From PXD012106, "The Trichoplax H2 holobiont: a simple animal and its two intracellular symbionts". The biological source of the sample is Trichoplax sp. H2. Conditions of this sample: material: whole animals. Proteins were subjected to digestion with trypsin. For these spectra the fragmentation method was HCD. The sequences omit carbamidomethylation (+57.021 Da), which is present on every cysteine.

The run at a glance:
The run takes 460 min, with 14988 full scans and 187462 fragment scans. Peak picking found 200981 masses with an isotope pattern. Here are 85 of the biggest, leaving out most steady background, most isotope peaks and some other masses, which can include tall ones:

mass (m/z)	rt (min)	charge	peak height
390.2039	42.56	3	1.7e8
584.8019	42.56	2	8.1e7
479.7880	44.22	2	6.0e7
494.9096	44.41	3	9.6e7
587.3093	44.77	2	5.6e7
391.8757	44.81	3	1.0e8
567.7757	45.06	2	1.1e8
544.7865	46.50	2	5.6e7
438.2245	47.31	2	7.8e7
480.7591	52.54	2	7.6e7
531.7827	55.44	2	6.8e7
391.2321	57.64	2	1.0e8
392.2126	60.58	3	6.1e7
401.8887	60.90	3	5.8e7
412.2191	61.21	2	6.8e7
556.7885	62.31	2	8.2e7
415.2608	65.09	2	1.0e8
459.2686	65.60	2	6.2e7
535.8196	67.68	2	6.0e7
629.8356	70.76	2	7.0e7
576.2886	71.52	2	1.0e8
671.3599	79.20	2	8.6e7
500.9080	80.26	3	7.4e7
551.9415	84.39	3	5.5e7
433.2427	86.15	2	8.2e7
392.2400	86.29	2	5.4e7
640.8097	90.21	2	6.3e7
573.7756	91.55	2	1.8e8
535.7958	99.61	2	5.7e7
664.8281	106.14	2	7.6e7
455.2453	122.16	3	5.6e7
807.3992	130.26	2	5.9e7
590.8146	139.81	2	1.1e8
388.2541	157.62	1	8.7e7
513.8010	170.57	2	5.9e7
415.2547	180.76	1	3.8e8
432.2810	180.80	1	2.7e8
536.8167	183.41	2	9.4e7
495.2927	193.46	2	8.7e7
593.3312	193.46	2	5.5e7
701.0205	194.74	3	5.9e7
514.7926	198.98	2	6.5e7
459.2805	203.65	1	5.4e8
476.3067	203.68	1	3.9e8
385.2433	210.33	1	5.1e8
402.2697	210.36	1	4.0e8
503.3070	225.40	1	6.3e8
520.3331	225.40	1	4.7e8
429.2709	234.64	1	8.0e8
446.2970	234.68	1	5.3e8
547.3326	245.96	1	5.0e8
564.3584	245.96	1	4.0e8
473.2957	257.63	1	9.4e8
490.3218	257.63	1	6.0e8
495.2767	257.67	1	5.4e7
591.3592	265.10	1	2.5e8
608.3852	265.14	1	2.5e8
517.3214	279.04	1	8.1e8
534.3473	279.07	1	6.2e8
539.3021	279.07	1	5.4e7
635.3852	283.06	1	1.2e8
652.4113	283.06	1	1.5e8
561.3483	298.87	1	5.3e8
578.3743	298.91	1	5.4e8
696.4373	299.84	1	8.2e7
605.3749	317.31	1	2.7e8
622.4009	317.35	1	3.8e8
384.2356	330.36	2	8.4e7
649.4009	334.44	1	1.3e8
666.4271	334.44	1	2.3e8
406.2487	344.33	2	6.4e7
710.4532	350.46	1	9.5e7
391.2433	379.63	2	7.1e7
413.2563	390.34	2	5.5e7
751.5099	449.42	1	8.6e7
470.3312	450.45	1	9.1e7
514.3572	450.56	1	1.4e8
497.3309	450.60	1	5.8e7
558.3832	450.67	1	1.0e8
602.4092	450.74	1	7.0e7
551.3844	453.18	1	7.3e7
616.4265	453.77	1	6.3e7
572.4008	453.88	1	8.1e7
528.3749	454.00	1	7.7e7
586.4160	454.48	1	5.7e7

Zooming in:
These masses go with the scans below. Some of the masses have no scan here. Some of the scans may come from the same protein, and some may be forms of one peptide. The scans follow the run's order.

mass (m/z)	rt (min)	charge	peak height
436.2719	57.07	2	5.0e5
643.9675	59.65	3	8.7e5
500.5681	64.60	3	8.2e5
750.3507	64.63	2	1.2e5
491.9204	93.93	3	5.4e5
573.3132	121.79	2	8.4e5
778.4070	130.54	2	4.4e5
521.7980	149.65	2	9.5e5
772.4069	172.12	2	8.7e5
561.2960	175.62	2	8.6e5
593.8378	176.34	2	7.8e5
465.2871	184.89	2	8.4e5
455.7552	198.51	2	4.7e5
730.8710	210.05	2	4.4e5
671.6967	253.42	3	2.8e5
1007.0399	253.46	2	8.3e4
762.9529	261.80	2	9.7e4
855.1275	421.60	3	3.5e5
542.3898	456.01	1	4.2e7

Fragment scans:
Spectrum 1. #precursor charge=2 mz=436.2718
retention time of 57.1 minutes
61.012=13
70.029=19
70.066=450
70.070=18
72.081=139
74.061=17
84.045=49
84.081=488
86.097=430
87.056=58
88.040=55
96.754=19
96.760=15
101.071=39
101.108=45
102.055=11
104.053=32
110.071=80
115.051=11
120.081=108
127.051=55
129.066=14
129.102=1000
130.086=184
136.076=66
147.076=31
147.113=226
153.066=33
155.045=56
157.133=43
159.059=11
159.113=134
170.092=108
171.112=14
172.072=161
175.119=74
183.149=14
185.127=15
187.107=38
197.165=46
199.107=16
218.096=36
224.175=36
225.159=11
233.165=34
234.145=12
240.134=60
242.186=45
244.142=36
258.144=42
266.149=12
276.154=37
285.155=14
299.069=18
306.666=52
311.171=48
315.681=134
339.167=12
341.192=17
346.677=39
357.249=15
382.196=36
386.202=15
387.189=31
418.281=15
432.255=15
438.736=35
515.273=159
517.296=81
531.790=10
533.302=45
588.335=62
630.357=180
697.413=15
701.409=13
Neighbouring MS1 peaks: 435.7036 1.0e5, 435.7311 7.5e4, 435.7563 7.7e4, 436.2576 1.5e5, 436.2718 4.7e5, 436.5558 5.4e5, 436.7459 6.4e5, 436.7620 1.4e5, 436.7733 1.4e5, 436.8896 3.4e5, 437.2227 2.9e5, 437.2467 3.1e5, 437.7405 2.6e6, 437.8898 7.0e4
Fragment matches: Imm-P = 70.066; Imm-T = 74.061; Imm-K-NH3 = 84.081; Imm-L/I = 86.097; a1 = 101.108; y1 = 175.119; b2-H2O = 224.175; b2-NH3 = 225.159; SIG-H2O internal = 240.134; b2 = 242.186; SIG internal = 258.144; y6²⁺ = 315.681; y4 = 432.255; y5 = 533.302; y6 = 630.357
Sequences that fit:
- KLPTSIGR	55%
- anything else	45%
Protein: Leucine-rich repeat-containing protein 1 (TrispH2_005790, A0ACD6BAH4, Trichoplax sp.), if the peptide is right

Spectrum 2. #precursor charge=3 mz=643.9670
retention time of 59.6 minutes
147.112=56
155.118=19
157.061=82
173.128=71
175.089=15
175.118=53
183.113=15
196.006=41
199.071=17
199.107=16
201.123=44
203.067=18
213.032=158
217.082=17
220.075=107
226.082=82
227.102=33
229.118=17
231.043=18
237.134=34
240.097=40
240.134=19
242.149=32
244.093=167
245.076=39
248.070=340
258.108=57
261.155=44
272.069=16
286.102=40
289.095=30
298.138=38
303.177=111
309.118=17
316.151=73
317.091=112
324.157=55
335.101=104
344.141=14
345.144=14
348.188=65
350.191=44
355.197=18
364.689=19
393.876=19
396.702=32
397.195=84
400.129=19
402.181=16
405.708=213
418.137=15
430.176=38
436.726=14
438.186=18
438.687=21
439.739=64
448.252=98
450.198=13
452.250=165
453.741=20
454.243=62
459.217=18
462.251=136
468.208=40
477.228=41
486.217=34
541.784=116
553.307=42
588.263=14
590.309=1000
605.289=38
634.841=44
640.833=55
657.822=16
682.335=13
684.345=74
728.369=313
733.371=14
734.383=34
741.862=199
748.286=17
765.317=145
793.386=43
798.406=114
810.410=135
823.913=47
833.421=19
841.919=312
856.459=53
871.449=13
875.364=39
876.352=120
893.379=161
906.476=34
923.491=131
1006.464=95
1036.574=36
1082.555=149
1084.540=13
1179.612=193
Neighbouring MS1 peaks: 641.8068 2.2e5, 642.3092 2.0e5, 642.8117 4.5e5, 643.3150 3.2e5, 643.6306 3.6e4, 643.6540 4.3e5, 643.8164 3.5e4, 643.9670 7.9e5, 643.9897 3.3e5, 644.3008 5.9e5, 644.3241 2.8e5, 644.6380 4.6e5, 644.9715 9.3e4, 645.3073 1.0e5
Fragment matches: SL-CO internal = 173.128; y1 = 175.118; SL-H2O internal = 183.113; TP internal = 199.107; SL internal = 201.123; DS internal = 203.067; a2 = 220.075; PE internal = 227.102; LD internal = 229.118; QE-H2O internal = 240.097; b2 = 248.070; QE internal = 258.108; SLD-H2O internal = 298.138; y2 = 303.177; SLD internal = 316.151; b3-H2O = 317.091; PPE internal = 324.157; b3 = 335.101; PEK internal = 355.197; y6²⁺ = 364.689; b4-H2O = 430.176; PPEK internal = 452.250; y9²⁺ = 541.784; y10²⁺ = 590.309; y11²⁺ = 640.833; y12²⁺ = 684.345; y6 = 728.369; y13²⁺ = 741.862; y14²⁺ = 798.406; y15²⁺ = 841.919; y7 = 856.459; y9 = 1082.555; y10 = 1179.612
Sequences that fit:
- SCSLDSTPPEKPAQEQR	90%
Protein: Leucine-rich repeat-containing protein 1 (TrispH2_005790, A0ACD6BAH4, Trichoplax sp.)

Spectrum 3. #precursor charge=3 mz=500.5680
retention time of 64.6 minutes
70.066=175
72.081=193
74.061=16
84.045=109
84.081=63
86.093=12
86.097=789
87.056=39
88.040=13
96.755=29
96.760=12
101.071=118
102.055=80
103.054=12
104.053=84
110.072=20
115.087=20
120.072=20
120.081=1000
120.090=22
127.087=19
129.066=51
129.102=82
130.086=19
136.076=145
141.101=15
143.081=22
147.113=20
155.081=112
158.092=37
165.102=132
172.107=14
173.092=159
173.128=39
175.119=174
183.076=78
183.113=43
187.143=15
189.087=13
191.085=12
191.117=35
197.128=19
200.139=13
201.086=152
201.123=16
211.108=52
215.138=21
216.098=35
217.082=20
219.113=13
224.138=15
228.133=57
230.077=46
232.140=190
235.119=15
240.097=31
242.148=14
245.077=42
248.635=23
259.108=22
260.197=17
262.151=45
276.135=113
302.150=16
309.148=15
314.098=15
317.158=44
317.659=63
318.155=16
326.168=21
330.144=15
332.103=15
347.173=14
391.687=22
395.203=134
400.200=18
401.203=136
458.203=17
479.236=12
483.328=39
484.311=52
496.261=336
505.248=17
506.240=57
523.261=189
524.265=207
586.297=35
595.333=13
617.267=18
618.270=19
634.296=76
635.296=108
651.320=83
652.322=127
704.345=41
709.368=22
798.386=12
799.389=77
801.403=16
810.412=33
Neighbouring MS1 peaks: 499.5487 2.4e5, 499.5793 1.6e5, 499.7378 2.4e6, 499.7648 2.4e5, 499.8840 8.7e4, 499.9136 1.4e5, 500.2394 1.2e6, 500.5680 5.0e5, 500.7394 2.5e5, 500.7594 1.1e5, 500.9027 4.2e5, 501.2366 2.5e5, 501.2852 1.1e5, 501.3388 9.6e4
Fragment matches: Imm-P = 70.066; Imm-V = 72.081; Imm-T = 74.061; Imm-E-H2O = 84.045; Imm-L/I = 86.097; Imm-N = 87.056; Imm-D = 88.040; Imm-E = 102.055; Imm-M = 104.053; Imm-H = 110.072; y1-NH3 = 158.092; y1 = 175.119; a2 = 200.139; b2-NH3 = 211.108; b2 = 228.133; y4²⁺ = 248.635; y2 = 262.151; y4-NH3 = 479.236; y4 = 496.261; y9-NH3²⁺ = 506.240; y5 = 595.333; y6 = 709.368; y7 = 810.412
Sequences that fit:
- INDESMTNVPHSR	99%
Protein: Leucine-rich repeat-containing protein 1 (TrispH2_005790, A0ACD6BAH4, Trichoplax sp.)
Probably co-isolated: EAFQQYGR/2 at m/z 499.74, with b2 = 201.086; y2 = 232.140; y3 = 395.203; y4 = 523.261; y5 = 651.320; y6 = 798.386

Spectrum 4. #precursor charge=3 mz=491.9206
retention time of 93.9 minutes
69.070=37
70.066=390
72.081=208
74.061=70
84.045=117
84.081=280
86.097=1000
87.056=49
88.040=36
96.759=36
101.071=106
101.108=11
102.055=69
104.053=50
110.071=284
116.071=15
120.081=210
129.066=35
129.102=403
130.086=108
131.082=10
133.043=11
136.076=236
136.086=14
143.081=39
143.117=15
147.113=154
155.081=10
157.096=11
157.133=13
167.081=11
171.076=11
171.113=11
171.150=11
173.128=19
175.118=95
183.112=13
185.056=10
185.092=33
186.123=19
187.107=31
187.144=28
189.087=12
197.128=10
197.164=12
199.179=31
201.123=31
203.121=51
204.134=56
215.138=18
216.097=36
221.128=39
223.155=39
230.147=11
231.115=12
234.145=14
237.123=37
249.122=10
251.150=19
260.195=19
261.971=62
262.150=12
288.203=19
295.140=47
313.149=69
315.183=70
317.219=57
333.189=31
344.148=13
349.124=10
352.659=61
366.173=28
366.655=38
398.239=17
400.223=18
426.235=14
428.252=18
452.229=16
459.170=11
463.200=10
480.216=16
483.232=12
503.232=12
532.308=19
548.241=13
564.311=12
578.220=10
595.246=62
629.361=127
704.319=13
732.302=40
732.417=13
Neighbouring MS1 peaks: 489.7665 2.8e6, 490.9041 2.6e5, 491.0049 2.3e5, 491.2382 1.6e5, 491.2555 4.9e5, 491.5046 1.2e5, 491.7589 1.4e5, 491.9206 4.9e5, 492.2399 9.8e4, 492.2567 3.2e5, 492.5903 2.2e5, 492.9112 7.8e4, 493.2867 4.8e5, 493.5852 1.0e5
Fragment matches: Imm-P = 70.066; y1²⁺ = 74.061; Imm-Q-NH3 = 84.045; Imm-K-NH3 = 84.081; Imm-L/I = 86.097; Imm-N = 87.056; a1 = 88.040; Imm-Q = 101.071; Imm-K = 101.108; Imm-H = 110.071; y1-H2O = 129.102; y1-NH3 = 130.086; IG-CO internal = 143.117; y1 = 147.113; PS-CO internal = 157.096; PS-H2O internal = 167.081; IG internal = 171.113; PS internal = 185.092; y2-H2O = 186.123; y2-NH3 = 187.107; y2 = 204.134; SQ internal = 216.097; HL-CO internal = 223.155; HL internal = 251.150; PSQ-H2O internal = 295.140; PSQ internal = 313.149; y6²⁺ = 315.183; y3 = 317.219; b3-H2O = 349.124; b6²⁺ = 366.655; LPSQ internal = 426.235; y4-NH3 = 428.252; b4 = 480.216; HLDH internal = 503.232; y5 = 532.308; b5-NH3 = 578.220; b5 = 595.246; y6 = 629.361; b6 = 732.302
Sequences that fit:
- DNHLDHLPSQIGK	99%
Protein: Leucine-rich repeat-containing protein 1 (TrispH2_005790, A0ACD6BAH4, Trichoplax sp.)

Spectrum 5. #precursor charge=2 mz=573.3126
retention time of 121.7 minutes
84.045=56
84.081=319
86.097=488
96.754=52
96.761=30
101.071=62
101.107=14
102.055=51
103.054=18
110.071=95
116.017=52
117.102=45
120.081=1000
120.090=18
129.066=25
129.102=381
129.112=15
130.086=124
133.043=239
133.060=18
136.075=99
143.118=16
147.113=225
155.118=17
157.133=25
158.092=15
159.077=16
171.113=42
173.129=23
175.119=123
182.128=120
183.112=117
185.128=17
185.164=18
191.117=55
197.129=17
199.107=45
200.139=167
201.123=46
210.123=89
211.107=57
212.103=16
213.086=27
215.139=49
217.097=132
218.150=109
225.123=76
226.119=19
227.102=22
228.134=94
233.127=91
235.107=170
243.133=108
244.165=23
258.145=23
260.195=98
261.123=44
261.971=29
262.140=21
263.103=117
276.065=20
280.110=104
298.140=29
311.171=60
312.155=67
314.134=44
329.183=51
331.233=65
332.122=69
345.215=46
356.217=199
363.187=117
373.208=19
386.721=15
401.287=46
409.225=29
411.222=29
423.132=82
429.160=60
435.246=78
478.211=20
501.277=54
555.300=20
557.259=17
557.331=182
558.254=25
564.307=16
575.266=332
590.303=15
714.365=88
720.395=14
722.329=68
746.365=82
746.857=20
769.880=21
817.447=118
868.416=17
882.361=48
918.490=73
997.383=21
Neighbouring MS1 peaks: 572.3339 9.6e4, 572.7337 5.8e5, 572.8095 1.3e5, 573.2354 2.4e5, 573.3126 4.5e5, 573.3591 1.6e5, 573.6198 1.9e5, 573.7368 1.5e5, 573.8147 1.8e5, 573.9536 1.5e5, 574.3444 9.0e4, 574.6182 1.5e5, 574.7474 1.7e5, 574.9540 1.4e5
Fragment matches: Imm-E-H2O = 84.045; Imm-K-NH3 = 84.081; Imm-L/I = 86.097; a1 = 101.071; Imm-K = 101.107; Imm-E = 102.055; y1-H2O = 129.102; y1-NH3 = 130.086; Imm-Y = 136.075; y1 = 147.113; a2 = 200.139; b2-H2O = 210.123; b2-NH3 = 211.107; b2 = 228.134; y2 = 260.195; PAE internal = 298.140; b3-H2O = 311.171; b3-NH3 = 312.155; b3 = 329.183; y7²⁺ = 409.225; PAEL internal = 411.222; y5 = 557.331; PYPAE internal = 558.254; precursor-H2O²⁺ = 564.307; y6 = 720.395; y7 = 817.447; b8-H2O = 868.416; y8 = 918.490
Sequences that fit:
- QVTPYPAELK	98%
Protein: Leucine-rich repeat-containing protein 1 (TrispH2_005790, A0ACD6BAH4, Trichoplax sp.)
Probably co-isolated: FDCFPDTDK/2 at m/z 572.73, with y2 = 262.140; b2 = 263.103; y3 = 363.187; b3 = 423.132; y4 = 478.211; y5 = 575.266; y6 = 722.329; y7 = 882.361

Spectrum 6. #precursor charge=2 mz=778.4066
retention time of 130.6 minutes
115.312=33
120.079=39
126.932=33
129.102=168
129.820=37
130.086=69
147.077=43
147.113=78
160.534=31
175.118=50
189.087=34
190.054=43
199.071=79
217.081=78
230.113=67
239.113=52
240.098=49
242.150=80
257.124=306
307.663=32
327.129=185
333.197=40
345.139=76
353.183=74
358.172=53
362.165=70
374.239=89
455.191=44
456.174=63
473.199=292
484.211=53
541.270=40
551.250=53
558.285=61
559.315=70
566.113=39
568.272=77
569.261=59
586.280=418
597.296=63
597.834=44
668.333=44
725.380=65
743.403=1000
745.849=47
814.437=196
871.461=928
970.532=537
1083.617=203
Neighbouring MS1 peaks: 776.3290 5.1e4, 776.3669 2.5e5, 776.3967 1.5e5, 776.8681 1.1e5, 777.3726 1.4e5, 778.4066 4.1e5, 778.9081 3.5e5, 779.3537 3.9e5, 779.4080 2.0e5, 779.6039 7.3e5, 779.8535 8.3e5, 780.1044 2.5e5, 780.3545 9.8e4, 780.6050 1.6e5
Fragment matches: y1-H2O = 129.102; y1-NH3 = 130.086; y1 = 147.113; a2 = 189.087; b2-H2O = 199.071; b2 = 217.081; TQ internal = 230.113; QL internal = 242.150; QQ internal = 257.124; b3-H2O = 327.129; b3 = 345.139; TQQ internal = 358.172; y3 = 374.239; b4-H2O = 455.191; b4-NH3 = 456.174; b4 = 473.199; PSGQN internal = 484.211; a5 = 558.285; y5 = 559.315; b5-H2O = 568.272; b5-NH3 = 569.261; b5 = 586.280; PSGQNL internal = 597.296; y7 = 743.403; y8 = 814.437; y9 = 871.461; y10 = 970.532; y11 = 1083.617
Sequences that fit:
- DTQQLVGAPSGQNLK	99%
Protein: Uncharacterized protein (TRIADDRAFT_26650, B3S0W6, Trichoplax adhaerens)

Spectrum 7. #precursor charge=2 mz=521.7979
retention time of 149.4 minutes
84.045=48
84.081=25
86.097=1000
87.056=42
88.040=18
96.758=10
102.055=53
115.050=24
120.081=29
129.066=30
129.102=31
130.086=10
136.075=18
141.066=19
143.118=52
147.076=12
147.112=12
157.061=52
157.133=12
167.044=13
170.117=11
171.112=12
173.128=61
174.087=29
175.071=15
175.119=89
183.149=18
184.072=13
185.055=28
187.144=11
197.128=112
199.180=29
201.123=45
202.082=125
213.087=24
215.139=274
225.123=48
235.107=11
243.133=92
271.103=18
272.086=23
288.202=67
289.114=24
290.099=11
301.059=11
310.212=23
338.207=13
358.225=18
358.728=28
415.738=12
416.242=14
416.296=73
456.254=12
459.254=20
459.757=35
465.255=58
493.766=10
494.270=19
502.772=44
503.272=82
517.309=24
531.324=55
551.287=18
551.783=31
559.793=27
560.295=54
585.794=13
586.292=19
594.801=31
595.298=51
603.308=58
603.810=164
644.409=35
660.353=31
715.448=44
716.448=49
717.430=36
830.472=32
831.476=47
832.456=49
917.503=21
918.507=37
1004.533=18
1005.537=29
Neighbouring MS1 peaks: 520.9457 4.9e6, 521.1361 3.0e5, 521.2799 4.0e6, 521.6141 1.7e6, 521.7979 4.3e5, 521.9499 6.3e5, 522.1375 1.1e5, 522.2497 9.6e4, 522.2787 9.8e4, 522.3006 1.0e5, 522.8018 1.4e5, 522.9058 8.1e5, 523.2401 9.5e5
Fragment matches: Imm-Q-NH3 = 84.045; Imm-L/I = 86.097; Imm-D = 88.040; y1 = 175.119; a2 = 183.149; y2 = 288.202; y8-H2O²⁺ = 456.254; y8²⁺ = 465.255; y4 = 517.309; y6 = 717.430; y7 = 832.456
Sequences that fit:
- LPDSITQLR	99%
Protein: Leucine-rich repeat-containing protein 1 (TrispH2_005790, A0ACD6BAH4, Trichoplax sp.)

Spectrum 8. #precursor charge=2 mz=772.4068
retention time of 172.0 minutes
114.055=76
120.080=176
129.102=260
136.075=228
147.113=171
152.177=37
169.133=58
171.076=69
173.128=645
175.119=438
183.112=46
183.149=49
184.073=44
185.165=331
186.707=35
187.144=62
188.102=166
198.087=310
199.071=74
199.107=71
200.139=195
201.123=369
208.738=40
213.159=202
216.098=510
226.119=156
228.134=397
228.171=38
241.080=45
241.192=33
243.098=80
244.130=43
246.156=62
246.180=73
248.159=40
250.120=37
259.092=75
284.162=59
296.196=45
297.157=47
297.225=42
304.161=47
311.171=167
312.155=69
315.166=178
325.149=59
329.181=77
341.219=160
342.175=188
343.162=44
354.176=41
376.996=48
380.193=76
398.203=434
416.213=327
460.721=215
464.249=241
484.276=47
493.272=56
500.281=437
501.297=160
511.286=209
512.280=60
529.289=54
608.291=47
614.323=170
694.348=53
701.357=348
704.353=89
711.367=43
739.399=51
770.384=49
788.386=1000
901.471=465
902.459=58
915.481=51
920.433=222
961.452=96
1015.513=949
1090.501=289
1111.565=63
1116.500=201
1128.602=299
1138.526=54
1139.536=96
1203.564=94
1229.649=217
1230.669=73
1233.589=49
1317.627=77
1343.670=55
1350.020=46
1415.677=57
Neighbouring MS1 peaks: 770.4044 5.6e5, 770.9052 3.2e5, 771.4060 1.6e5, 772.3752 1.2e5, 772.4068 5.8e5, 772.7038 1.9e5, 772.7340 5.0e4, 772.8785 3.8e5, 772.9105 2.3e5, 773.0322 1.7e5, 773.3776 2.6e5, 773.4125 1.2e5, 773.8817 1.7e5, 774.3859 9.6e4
Fragment matches: a2 = 173.128; y1 = 175.119; b2-H2O = 183.112; NT-CO internal = 188.102; NT-H2O internal = 198.087; LN-CO internal = 200.139; b2 = 201.123; NT internal = 216.098; LN internal = 228.134; b3-H2O = 297.157; y2 = 304.161; NPV internal = 311.171; b3 = 315.166; LNT internal = 329.181; LNL internal = 341.219; b4-H2O = 398.203; b4 = 416.213; y4 = 500.281; b5-H2O = 511.286; b5 = 529.289; y5 = 614.323; y6 = 701.357; b7-NH3 = 739.399; y7-H2O = 770.384; y7 = 788.386; y8 = 901.471; y9 = 1015.513; y10-NH3 = 1111.565; y10 = 1128.602; y11 = 1229.649
Sequences that fit:
- SLNTLNLSSNPVER	99%
Protein: Leucine-rich repeat-containing protein 1 (TrispH2_005790, A0ACD6BAH4, Trichoplax sp.)

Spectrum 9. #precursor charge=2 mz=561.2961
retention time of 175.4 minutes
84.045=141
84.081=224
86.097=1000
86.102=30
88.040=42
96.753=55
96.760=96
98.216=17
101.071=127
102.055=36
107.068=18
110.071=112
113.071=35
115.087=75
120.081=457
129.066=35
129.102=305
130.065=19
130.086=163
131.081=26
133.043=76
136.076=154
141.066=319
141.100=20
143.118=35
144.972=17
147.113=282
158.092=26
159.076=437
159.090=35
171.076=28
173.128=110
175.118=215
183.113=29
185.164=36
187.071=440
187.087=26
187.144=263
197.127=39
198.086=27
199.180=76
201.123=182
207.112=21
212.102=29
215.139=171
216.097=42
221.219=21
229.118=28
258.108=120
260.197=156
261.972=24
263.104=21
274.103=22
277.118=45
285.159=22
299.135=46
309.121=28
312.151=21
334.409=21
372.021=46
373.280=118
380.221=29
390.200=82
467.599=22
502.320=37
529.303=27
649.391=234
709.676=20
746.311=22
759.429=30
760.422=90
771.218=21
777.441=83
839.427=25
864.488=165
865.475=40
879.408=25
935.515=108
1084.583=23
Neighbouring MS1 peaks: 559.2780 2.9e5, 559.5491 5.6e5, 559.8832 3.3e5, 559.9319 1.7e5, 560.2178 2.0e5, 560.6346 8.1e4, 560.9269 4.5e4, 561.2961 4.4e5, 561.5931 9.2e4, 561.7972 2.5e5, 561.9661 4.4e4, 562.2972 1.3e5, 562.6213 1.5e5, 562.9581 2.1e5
Fragment matches: Imm-E-H2O = 84.045; Imm-K-NH3 = 84.081; Imm-L/I = 86.097; Imm-D = 88.040; Imm-Q = 101.071; Imm-E = 102.055; Imm-F = 120.081; y1-H2O = 129.102; y1-NH3 = 130.086; y1 = 147.113; a2 = 159.076; b2 = 187.071; SQ-H2O internal = 198.086; SQ internal = 216.097; b3 = 258.108; y2 = 260.197; DAS internal = 274.103; FE internal = 277.118; y3 = 373.280; y6-H2O²⁺ = 380.221; FEL internal = 390.200; y4 = 502.320; y5 = 649.391; y6-NH3 = 760.422; y6 = 777.441; y7 = 864.488; y8 = 935.515
Sequences that fit:
- ADASQFELLK	99%
Protein: Ribosomal protein S6 kinase (TRIADDRAFT_60987, B3S9Q2, Trichoplax adhaerens)

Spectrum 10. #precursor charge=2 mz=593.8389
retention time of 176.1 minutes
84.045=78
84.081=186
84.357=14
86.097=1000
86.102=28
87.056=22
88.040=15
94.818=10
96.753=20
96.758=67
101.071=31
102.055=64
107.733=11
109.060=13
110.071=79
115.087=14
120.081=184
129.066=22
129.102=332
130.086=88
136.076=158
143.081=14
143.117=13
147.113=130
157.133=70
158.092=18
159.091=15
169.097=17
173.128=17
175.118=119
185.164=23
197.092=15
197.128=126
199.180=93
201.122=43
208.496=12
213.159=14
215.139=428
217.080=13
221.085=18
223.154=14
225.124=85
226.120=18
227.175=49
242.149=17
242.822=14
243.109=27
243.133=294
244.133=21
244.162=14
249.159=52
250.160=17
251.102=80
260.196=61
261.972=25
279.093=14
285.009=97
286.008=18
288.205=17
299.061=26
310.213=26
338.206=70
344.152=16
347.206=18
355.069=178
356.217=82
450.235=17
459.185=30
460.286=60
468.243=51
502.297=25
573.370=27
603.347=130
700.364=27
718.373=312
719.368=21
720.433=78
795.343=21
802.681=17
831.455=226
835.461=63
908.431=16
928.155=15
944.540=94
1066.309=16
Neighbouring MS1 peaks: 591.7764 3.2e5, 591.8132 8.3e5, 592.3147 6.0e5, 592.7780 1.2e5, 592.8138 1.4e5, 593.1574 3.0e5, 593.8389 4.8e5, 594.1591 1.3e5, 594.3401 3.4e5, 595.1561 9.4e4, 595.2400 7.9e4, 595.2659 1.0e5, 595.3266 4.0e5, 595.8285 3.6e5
Fragment matches: Imm-E-H2O = 84.045; Imm-K-NH3 = 84.081; Imm-L/I = 86.097; Imm-N = 87.056; Imm-D = 88.040; Imm-Q = 101.071; a1 = 102.055; y1-H2O = 129.102; y1-NH3 = 130.086; y1 = 147.113; LL-CO internal = 199.180; a2 = 215.139; DT internal = 217.080; b2-H2O = 225.124; LL internal = 227.175; QI internal = 242.149; NQ internal = 243.109; b2 = 243.133; y2 = 260.196; b3-H2O = 338.206; b3 = 356.217; DTNQ internal = 459.185; y4 = 502.297; y5 = 603.347; y6-H2O = 700.364; y6 = 718.373; y7 = 831.455; y8 = 944.540
Sequences that fit:
- ELLLDTNQIK	99%
Protein: Leucine-rich repeat-containing protein 1 (TrispH2_005790, A0ACD6BAH4, Trichoplax sp.)

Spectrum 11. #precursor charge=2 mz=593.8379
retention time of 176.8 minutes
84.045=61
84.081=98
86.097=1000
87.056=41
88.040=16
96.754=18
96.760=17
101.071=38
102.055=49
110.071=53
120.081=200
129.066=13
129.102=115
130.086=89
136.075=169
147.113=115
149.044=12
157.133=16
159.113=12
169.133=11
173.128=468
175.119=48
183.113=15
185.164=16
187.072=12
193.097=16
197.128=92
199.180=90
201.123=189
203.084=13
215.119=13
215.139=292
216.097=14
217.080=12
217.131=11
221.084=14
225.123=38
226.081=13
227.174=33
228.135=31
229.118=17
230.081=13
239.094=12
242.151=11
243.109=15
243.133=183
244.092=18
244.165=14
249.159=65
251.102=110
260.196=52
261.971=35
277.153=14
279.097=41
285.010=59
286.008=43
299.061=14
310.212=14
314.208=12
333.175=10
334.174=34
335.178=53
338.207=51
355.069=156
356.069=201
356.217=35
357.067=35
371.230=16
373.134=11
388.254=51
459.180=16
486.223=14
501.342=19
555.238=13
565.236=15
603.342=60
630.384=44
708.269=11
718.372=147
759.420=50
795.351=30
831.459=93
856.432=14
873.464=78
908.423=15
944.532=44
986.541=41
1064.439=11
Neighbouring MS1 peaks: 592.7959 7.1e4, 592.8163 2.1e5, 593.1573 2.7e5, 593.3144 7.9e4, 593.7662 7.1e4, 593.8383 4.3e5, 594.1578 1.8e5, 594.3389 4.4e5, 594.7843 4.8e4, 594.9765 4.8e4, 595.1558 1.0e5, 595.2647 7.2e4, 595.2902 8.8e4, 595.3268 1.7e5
The same precursor as scan 10. The peaks in common include that scan's b2, b3, y1, y2, y5, y6, y7 and y8.
Fragment matches: Imm-E-H2O = 84.045; Imm-K-NH3 = 84.081; Imm-L/I = 86.097; Imm-N = 87.056; Imm-D = 88.040; Imm-Q = 101.071; a1 = 102.055; y1-H2O = 129.102; y1-NH3 = 130.086; y1 = 147.113; LL-CO internal = 199.180; LD-CO internal = 201.123; a2 = 215.139; TN internal = 216.097; DT internal = 217.080; b2-H2O = 225.123; LL internal = 227.174; LD internal = 229.118; QI internal = 242.151; NQ internal = 243.109; b2 = 243.133; y2 = 260.196; b3-H2O = 338.207; b3 = 356.217; y3-NH3 = 371.230; y3 = 388.254; DTNQ internal = 459.180; y5 = 603.342; y6 = 718.372; y7 = 831.459; y8 = 944.532
Sequences that fit:
- ELLLDTNQIK	99%
Protein: Leucine-rich repeat-containing protein 1 (TrispH2_005790, A0ACD6BAH4, Trichoplax sp.)

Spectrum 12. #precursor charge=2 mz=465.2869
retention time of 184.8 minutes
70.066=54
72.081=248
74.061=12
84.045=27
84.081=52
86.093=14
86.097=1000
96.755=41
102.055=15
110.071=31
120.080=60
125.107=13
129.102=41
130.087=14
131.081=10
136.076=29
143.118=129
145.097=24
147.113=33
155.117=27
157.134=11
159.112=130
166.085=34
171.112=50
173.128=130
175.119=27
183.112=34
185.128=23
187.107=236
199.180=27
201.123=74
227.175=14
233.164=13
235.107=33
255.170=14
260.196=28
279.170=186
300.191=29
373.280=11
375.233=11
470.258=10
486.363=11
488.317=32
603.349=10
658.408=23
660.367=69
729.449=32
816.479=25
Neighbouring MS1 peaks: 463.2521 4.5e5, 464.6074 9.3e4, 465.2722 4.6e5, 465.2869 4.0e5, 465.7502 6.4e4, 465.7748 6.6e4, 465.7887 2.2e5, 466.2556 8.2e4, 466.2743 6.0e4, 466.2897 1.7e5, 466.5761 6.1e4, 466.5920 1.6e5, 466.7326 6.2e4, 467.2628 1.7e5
Fragment matches: Imm-K-NH3 = 84.081; Imm-L/I = 86.097; y1-H2O = 129.102; y1-NH3 = 130.087; y1 = 147.113; a2 = 173.128; b2-H2O = 183.112; IL-CO internal = 199.180; b2 = 201.123; IL internal = 227.175; y2 = 260.196; y3 = 373.280; y4 = 486.363; y6 = 658.408; y7 = 729.449; y8 = 816.479
Sequences that fit:
- LSAGDILLK	99%
Protein: Leucine-rich repeat-containing protein 1 (TrispH2_005790, A0ACD6BAH4, Trichoplax sp.)

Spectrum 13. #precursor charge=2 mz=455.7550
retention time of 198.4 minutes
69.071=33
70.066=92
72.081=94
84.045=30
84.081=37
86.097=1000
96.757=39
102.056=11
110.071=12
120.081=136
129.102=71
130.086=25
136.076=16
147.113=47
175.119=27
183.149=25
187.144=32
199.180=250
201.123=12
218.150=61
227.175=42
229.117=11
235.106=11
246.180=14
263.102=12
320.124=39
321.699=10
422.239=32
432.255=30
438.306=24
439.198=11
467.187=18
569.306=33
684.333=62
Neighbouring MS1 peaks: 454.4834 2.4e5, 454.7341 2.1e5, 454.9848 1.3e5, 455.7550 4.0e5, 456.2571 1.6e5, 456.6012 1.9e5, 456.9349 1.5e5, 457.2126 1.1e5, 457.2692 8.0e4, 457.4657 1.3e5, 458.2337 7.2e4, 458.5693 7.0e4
Fragment matches: Imm-K-NH3 = 84.081; Imm-L/I = 86.097; Imm-F = 120.081; y1-H2O = 129.102; y1-NH3 = 130.086; y1 = 147.113; a2 = 199.180; y2-NH3 = 201.123; y2 = 218.150; b2 = 227.175; ID internal = 229.117; DF-CO internal = 235.106; DF internal = 263.102; DFG internal = 320.124; y4 = 422.239; y5 = 569.306; y6 = 684.333
Sequences that fit:
- IIDFGFAK	99%
Protein: Ribosomal protein S6 kinase (TRIADDRAFT_60987, B3S9Q2, Trichoplax adhaerens)

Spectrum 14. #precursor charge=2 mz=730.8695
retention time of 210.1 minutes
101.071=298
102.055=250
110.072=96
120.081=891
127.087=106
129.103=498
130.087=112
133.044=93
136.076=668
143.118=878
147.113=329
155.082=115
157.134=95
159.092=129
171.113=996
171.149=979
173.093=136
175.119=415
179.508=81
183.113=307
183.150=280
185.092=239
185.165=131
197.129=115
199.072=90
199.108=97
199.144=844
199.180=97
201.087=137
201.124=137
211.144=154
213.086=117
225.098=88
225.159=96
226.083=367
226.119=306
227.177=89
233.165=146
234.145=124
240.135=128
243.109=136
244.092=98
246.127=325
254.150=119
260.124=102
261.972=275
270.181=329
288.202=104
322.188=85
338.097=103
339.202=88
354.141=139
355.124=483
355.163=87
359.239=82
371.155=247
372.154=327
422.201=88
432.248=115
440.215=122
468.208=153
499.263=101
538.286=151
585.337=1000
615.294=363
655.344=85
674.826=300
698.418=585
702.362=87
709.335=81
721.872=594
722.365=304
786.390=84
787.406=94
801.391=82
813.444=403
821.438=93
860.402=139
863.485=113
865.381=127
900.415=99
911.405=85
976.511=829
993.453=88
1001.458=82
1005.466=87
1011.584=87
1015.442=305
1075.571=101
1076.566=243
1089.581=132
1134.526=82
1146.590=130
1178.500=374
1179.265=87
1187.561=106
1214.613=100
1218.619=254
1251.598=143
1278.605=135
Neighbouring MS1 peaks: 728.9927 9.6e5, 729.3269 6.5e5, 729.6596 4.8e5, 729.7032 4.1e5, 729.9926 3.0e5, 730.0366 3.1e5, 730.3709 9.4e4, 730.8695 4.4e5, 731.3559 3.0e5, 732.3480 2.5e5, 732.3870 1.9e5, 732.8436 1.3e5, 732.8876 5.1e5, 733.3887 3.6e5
Fragment matches: a1 = 101.071; Imm-E = 102.055; Imm-Y = 136.076; y1 = 175.119; b2-H2O = 225.098; b2-NH3 = 226.083; b2 = 243.109; y2 = 288.202; b3-H2O = 354.141; b3-NH3 = 355.124; y3 = 359.239; b3 = 372.154; b4-NH3 = 468.208; y5 = 585.337; y6 = 698.418; precursor-H2O²⁺ = 721.872; precursor-NH3²⁺ = 722.365; y7 = 813.444; y8 = 976.511; y9 = 1089.581; y10 = 1218.619
Sequences that fit:
- QNEIYDIPEAIR	99%
Protein: Leucine-rich repeat-containing protein 1 (TrispH2_005790, A0ACD6BAH4, Trichoplax sp.)

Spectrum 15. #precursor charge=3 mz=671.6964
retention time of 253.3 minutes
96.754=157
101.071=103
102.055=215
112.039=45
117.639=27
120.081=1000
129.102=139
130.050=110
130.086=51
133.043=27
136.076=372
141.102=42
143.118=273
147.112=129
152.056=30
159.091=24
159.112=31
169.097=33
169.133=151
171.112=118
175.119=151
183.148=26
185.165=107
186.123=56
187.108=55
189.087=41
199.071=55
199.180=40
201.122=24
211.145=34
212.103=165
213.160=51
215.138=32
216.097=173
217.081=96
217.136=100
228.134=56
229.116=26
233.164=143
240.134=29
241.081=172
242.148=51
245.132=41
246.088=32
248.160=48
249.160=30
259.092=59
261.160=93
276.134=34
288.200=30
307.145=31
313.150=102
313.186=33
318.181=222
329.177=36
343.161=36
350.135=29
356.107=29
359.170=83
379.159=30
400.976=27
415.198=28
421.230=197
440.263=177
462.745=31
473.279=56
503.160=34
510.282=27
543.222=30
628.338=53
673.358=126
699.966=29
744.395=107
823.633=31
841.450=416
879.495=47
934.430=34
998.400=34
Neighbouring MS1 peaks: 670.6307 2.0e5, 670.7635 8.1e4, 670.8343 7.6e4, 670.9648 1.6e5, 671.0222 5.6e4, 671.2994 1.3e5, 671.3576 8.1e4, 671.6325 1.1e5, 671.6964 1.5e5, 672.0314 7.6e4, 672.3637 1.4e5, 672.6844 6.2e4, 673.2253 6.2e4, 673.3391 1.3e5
Fragment matches: Imm-Q = 101.071; Imm-E = 102.055; Imm-F = 120.081; a2 = 143.118; b2 = 171.112; y1 = 175.119; PAA internal = 240.134; y2 = 288.200; TPN internal = 313.150; b3 = 318.181; AAEA internal = 343.161; y8²⁺ = 421.230; y9-H2O²⁺ = 462.745; y4 = 473.279; b6-H2O = 628.338; y6 = 673.358; y7 = 744.395; y8 = 841.450
Sequences that fit:
- GIFISQITPNTPAAEANLR	90%
Protein: Leucine-rich repeat-containing protein 1 (TrispH2_005790, A0ACD6BAH4, Trichoplax sp.)

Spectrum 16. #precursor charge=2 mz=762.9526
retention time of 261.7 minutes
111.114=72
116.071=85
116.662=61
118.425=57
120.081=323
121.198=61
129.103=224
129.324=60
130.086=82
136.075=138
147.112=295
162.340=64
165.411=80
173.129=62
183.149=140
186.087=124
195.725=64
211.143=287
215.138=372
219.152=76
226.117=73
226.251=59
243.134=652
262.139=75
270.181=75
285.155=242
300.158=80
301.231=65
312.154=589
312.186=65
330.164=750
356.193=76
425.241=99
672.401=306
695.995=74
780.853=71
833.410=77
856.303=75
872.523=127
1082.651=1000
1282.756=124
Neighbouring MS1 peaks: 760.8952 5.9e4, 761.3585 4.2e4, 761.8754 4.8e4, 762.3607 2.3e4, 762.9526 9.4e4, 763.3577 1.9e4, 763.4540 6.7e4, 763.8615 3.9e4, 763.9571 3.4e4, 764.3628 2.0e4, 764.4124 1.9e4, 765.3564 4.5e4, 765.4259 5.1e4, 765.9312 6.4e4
Fragment matches: y1-H2O = 129.103; y1-NH3 = 130.086; y1 = 147.112; LP-CO internal = 183.149; LP internal = 211.143; a2 = 215.138; b2 = 243.134; b3-H2O = 312.154; b3 = 330.164; QLN internal = 356.193; b4-H2O = 425.241; y6 = 672.401; y8 = 872.523; y10 = 1082.651; y12 = 1282.756
Sequences that fit:
- LESLPITVAQLNVK	90%
Protein: Leucine-rich repeat-containing protein 1 (TrispH2_005790, A0ACD6BAH4, Trichoplax sp.)

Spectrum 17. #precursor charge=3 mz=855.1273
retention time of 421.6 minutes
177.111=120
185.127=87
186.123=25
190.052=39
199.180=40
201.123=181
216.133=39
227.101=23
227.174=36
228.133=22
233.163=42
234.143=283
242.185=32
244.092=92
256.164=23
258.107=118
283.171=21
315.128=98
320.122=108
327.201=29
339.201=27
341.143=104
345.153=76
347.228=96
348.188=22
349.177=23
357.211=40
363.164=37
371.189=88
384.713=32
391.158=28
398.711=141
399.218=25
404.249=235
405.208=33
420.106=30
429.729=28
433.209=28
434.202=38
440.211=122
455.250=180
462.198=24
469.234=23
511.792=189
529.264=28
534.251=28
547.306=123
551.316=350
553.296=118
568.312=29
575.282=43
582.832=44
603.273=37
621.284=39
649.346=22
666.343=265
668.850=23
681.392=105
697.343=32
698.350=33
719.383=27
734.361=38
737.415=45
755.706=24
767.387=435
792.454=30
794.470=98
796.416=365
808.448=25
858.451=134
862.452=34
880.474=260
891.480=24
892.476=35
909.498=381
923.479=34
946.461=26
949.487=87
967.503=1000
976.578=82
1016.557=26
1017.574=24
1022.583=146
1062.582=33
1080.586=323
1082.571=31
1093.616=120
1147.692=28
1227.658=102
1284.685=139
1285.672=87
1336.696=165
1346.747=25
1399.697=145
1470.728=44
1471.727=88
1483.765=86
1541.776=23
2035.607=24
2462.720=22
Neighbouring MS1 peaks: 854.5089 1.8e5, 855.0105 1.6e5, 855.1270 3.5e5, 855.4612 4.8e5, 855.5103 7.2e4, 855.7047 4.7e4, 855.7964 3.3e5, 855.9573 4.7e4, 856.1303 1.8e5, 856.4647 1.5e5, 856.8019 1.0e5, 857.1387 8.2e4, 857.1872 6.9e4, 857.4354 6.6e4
Fragment matches: LA internal = 185.127; LL-CO internal = 199.180; a2 = 201.123; y2-H2O = 216.133; PE internal = 227.101; LL internal = 227.174; y2 = 234.143; LK internal = 242.185; EN internal = 244.092; LAA internal = 256.164; AAD internal = 258.107; AADG internal = 315.128; DGF internal = 320.122; NVL internal = 327.201; b3-H2O = 339.201; PEN internal = 341.143; y3 = 347.228; FIS internal = 348.188; b6²⁺ = 349.177; b3 = 357.211; LAAD internal = 371.189; ADGF internal = 391.158; b7²⁺ = 398.711; y4 = 404.249; GFIS internal = 405.208; PENV internal = 440.211; b8²⁺ = 455.250; b9²⁺ = 511.792; b10²⁺ = 547.306; y5 = 551.316; PENVL internal = 553.296; b11²⁺ = 582.832; y6 = 666.343; b13²⁺ = 668.850; b6 = 697.343; y7 = 767.387; b7 = 796.416; y8-H2O = 862.452; y8 = 880.474; b8-H2O = 891.480; b8-NH3 = 892.476; b8 = 909.498; y9-H2O = 949.487; y9 = 967.503; b9 = 1022.583; y10-H2O = 1062.582; y10 = 1080.586; b10 = 1093.616; y11 = 1227.658; y12 = 1284.685; b13 = 1336.696; y13 = 1399.697; y14 = 1470.728; b14 = 1483.765; y15 = 1541.776
Sequences that fit:
- DLKPENVLLAADGFISLTDFGLSK	99%
Protein: Ribosomal protein S6 kinase (TRIADDRAFT_60987, B3S9Q2, Trichoplax adhaerens)

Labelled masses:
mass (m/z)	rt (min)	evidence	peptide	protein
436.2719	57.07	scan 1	KLPTSIGR (uncertain)	Leucine-rich repeat-containing protein 1 (A0ACD6BAH4), if the peptide is right
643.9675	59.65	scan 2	SCSLDSTPPEKPAQEQR	Leucine-rich repeat-containing protein 1 (A0ACD6BAH4)
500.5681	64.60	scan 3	INDESMTNVPHSR	Leucine-rich repeat-containing protein 1 (A0ACD6BAH4)
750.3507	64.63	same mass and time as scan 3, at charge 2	INDESMTNVPHSR	Leucine-rich repeat-containing protein 1 (A0ACD6BAH4)
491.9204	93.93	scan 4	DNHLDHLPSQIGK	Leucine-rich repeat-containing protein 1 (A0ACD6BAH4)
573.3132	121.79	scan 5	QVTPYPAELK	Leucine-rich repeat-containing protein 1 (A0ACD6BAH4)
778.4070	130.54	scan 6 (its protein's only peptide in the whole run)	DTQQLVGAPSGQNLK	Uncharacterized protein (B3S0W6) (rests on one peptide)
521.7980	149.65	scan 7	LPDSITQLR	Leucine-rich repeat-containing protein 1 (A0ACD6BAH4)
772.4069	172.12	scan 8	SLNTLNLSSNPVER	Leucine-rich repeat-containing protein 1 (A0ACD6BAH4)
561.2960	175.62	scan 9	ADASQFELLK	Ribosomal protein S6 kinase (B3S9Q2)
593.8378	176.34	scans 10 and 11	ELLLDTNQIK	Leucine-rich repeat-containing protein 1 (A0ACD6BAH4)
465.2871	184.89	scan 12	LSAGDILLK	Leucine-rich repeat-containing protein 1 (A0ACD6BAH4)
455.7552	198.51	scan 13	IIDFGFAK	Ribosomal protein S6 kinase (B3S9Q2)
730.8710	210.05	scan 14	QNEIYDIPEAIR	Leucine-rich repeat-containing protein 1 (A0ACD6BAH4)
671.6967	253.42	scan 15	GIFISQITPNTPAAEANLR	Leucine-rich repeat-containing protein 1 (A0ACD6BAH4)
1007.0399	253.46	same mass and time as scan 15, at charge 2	GIFISQITPNTPAAEANLR	Leucine-rich repeat-containing protein 1 (A0ACD6BAH4)
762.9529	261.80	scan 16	LESLPITVAQLNVK	Leucine-rich repeat-containing protein 1 (A0ACD6BAH4)
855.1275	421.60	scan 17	DLKPENVLLAADGFISLTDFGLSK	Ribosomal protein S6 kinase (B3S9Q2)
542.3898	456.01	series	likely an ethoxylated polymer, one of a series with steps of C2H4O	-

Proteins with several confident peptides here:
- Scans 2, 3, 4, 5, 7, 8, 10, 11, 12, 14, 15 and 16: 11 peptides of Leucine-rich repeat-containing protein 1 (TrispH2_005790, A0ACD6BAH4, Trichoplax sp.). These scans cover residues 89-100, 104-126, 199-208, 342-354, 368-381, 459-468, 643-659, 724-745 and 880-898 of its 1160 residues. Scan 1 may belong here too.
- Scans 9, 13 and 17: 3 peptides of Ribosomal protein S6 kinase (TRIADDRAFT_60987, B3S9Q2, Trichoplax adhaerens). These scans cover residues 52-61, 155-178 and 522-529 of its 727 residues.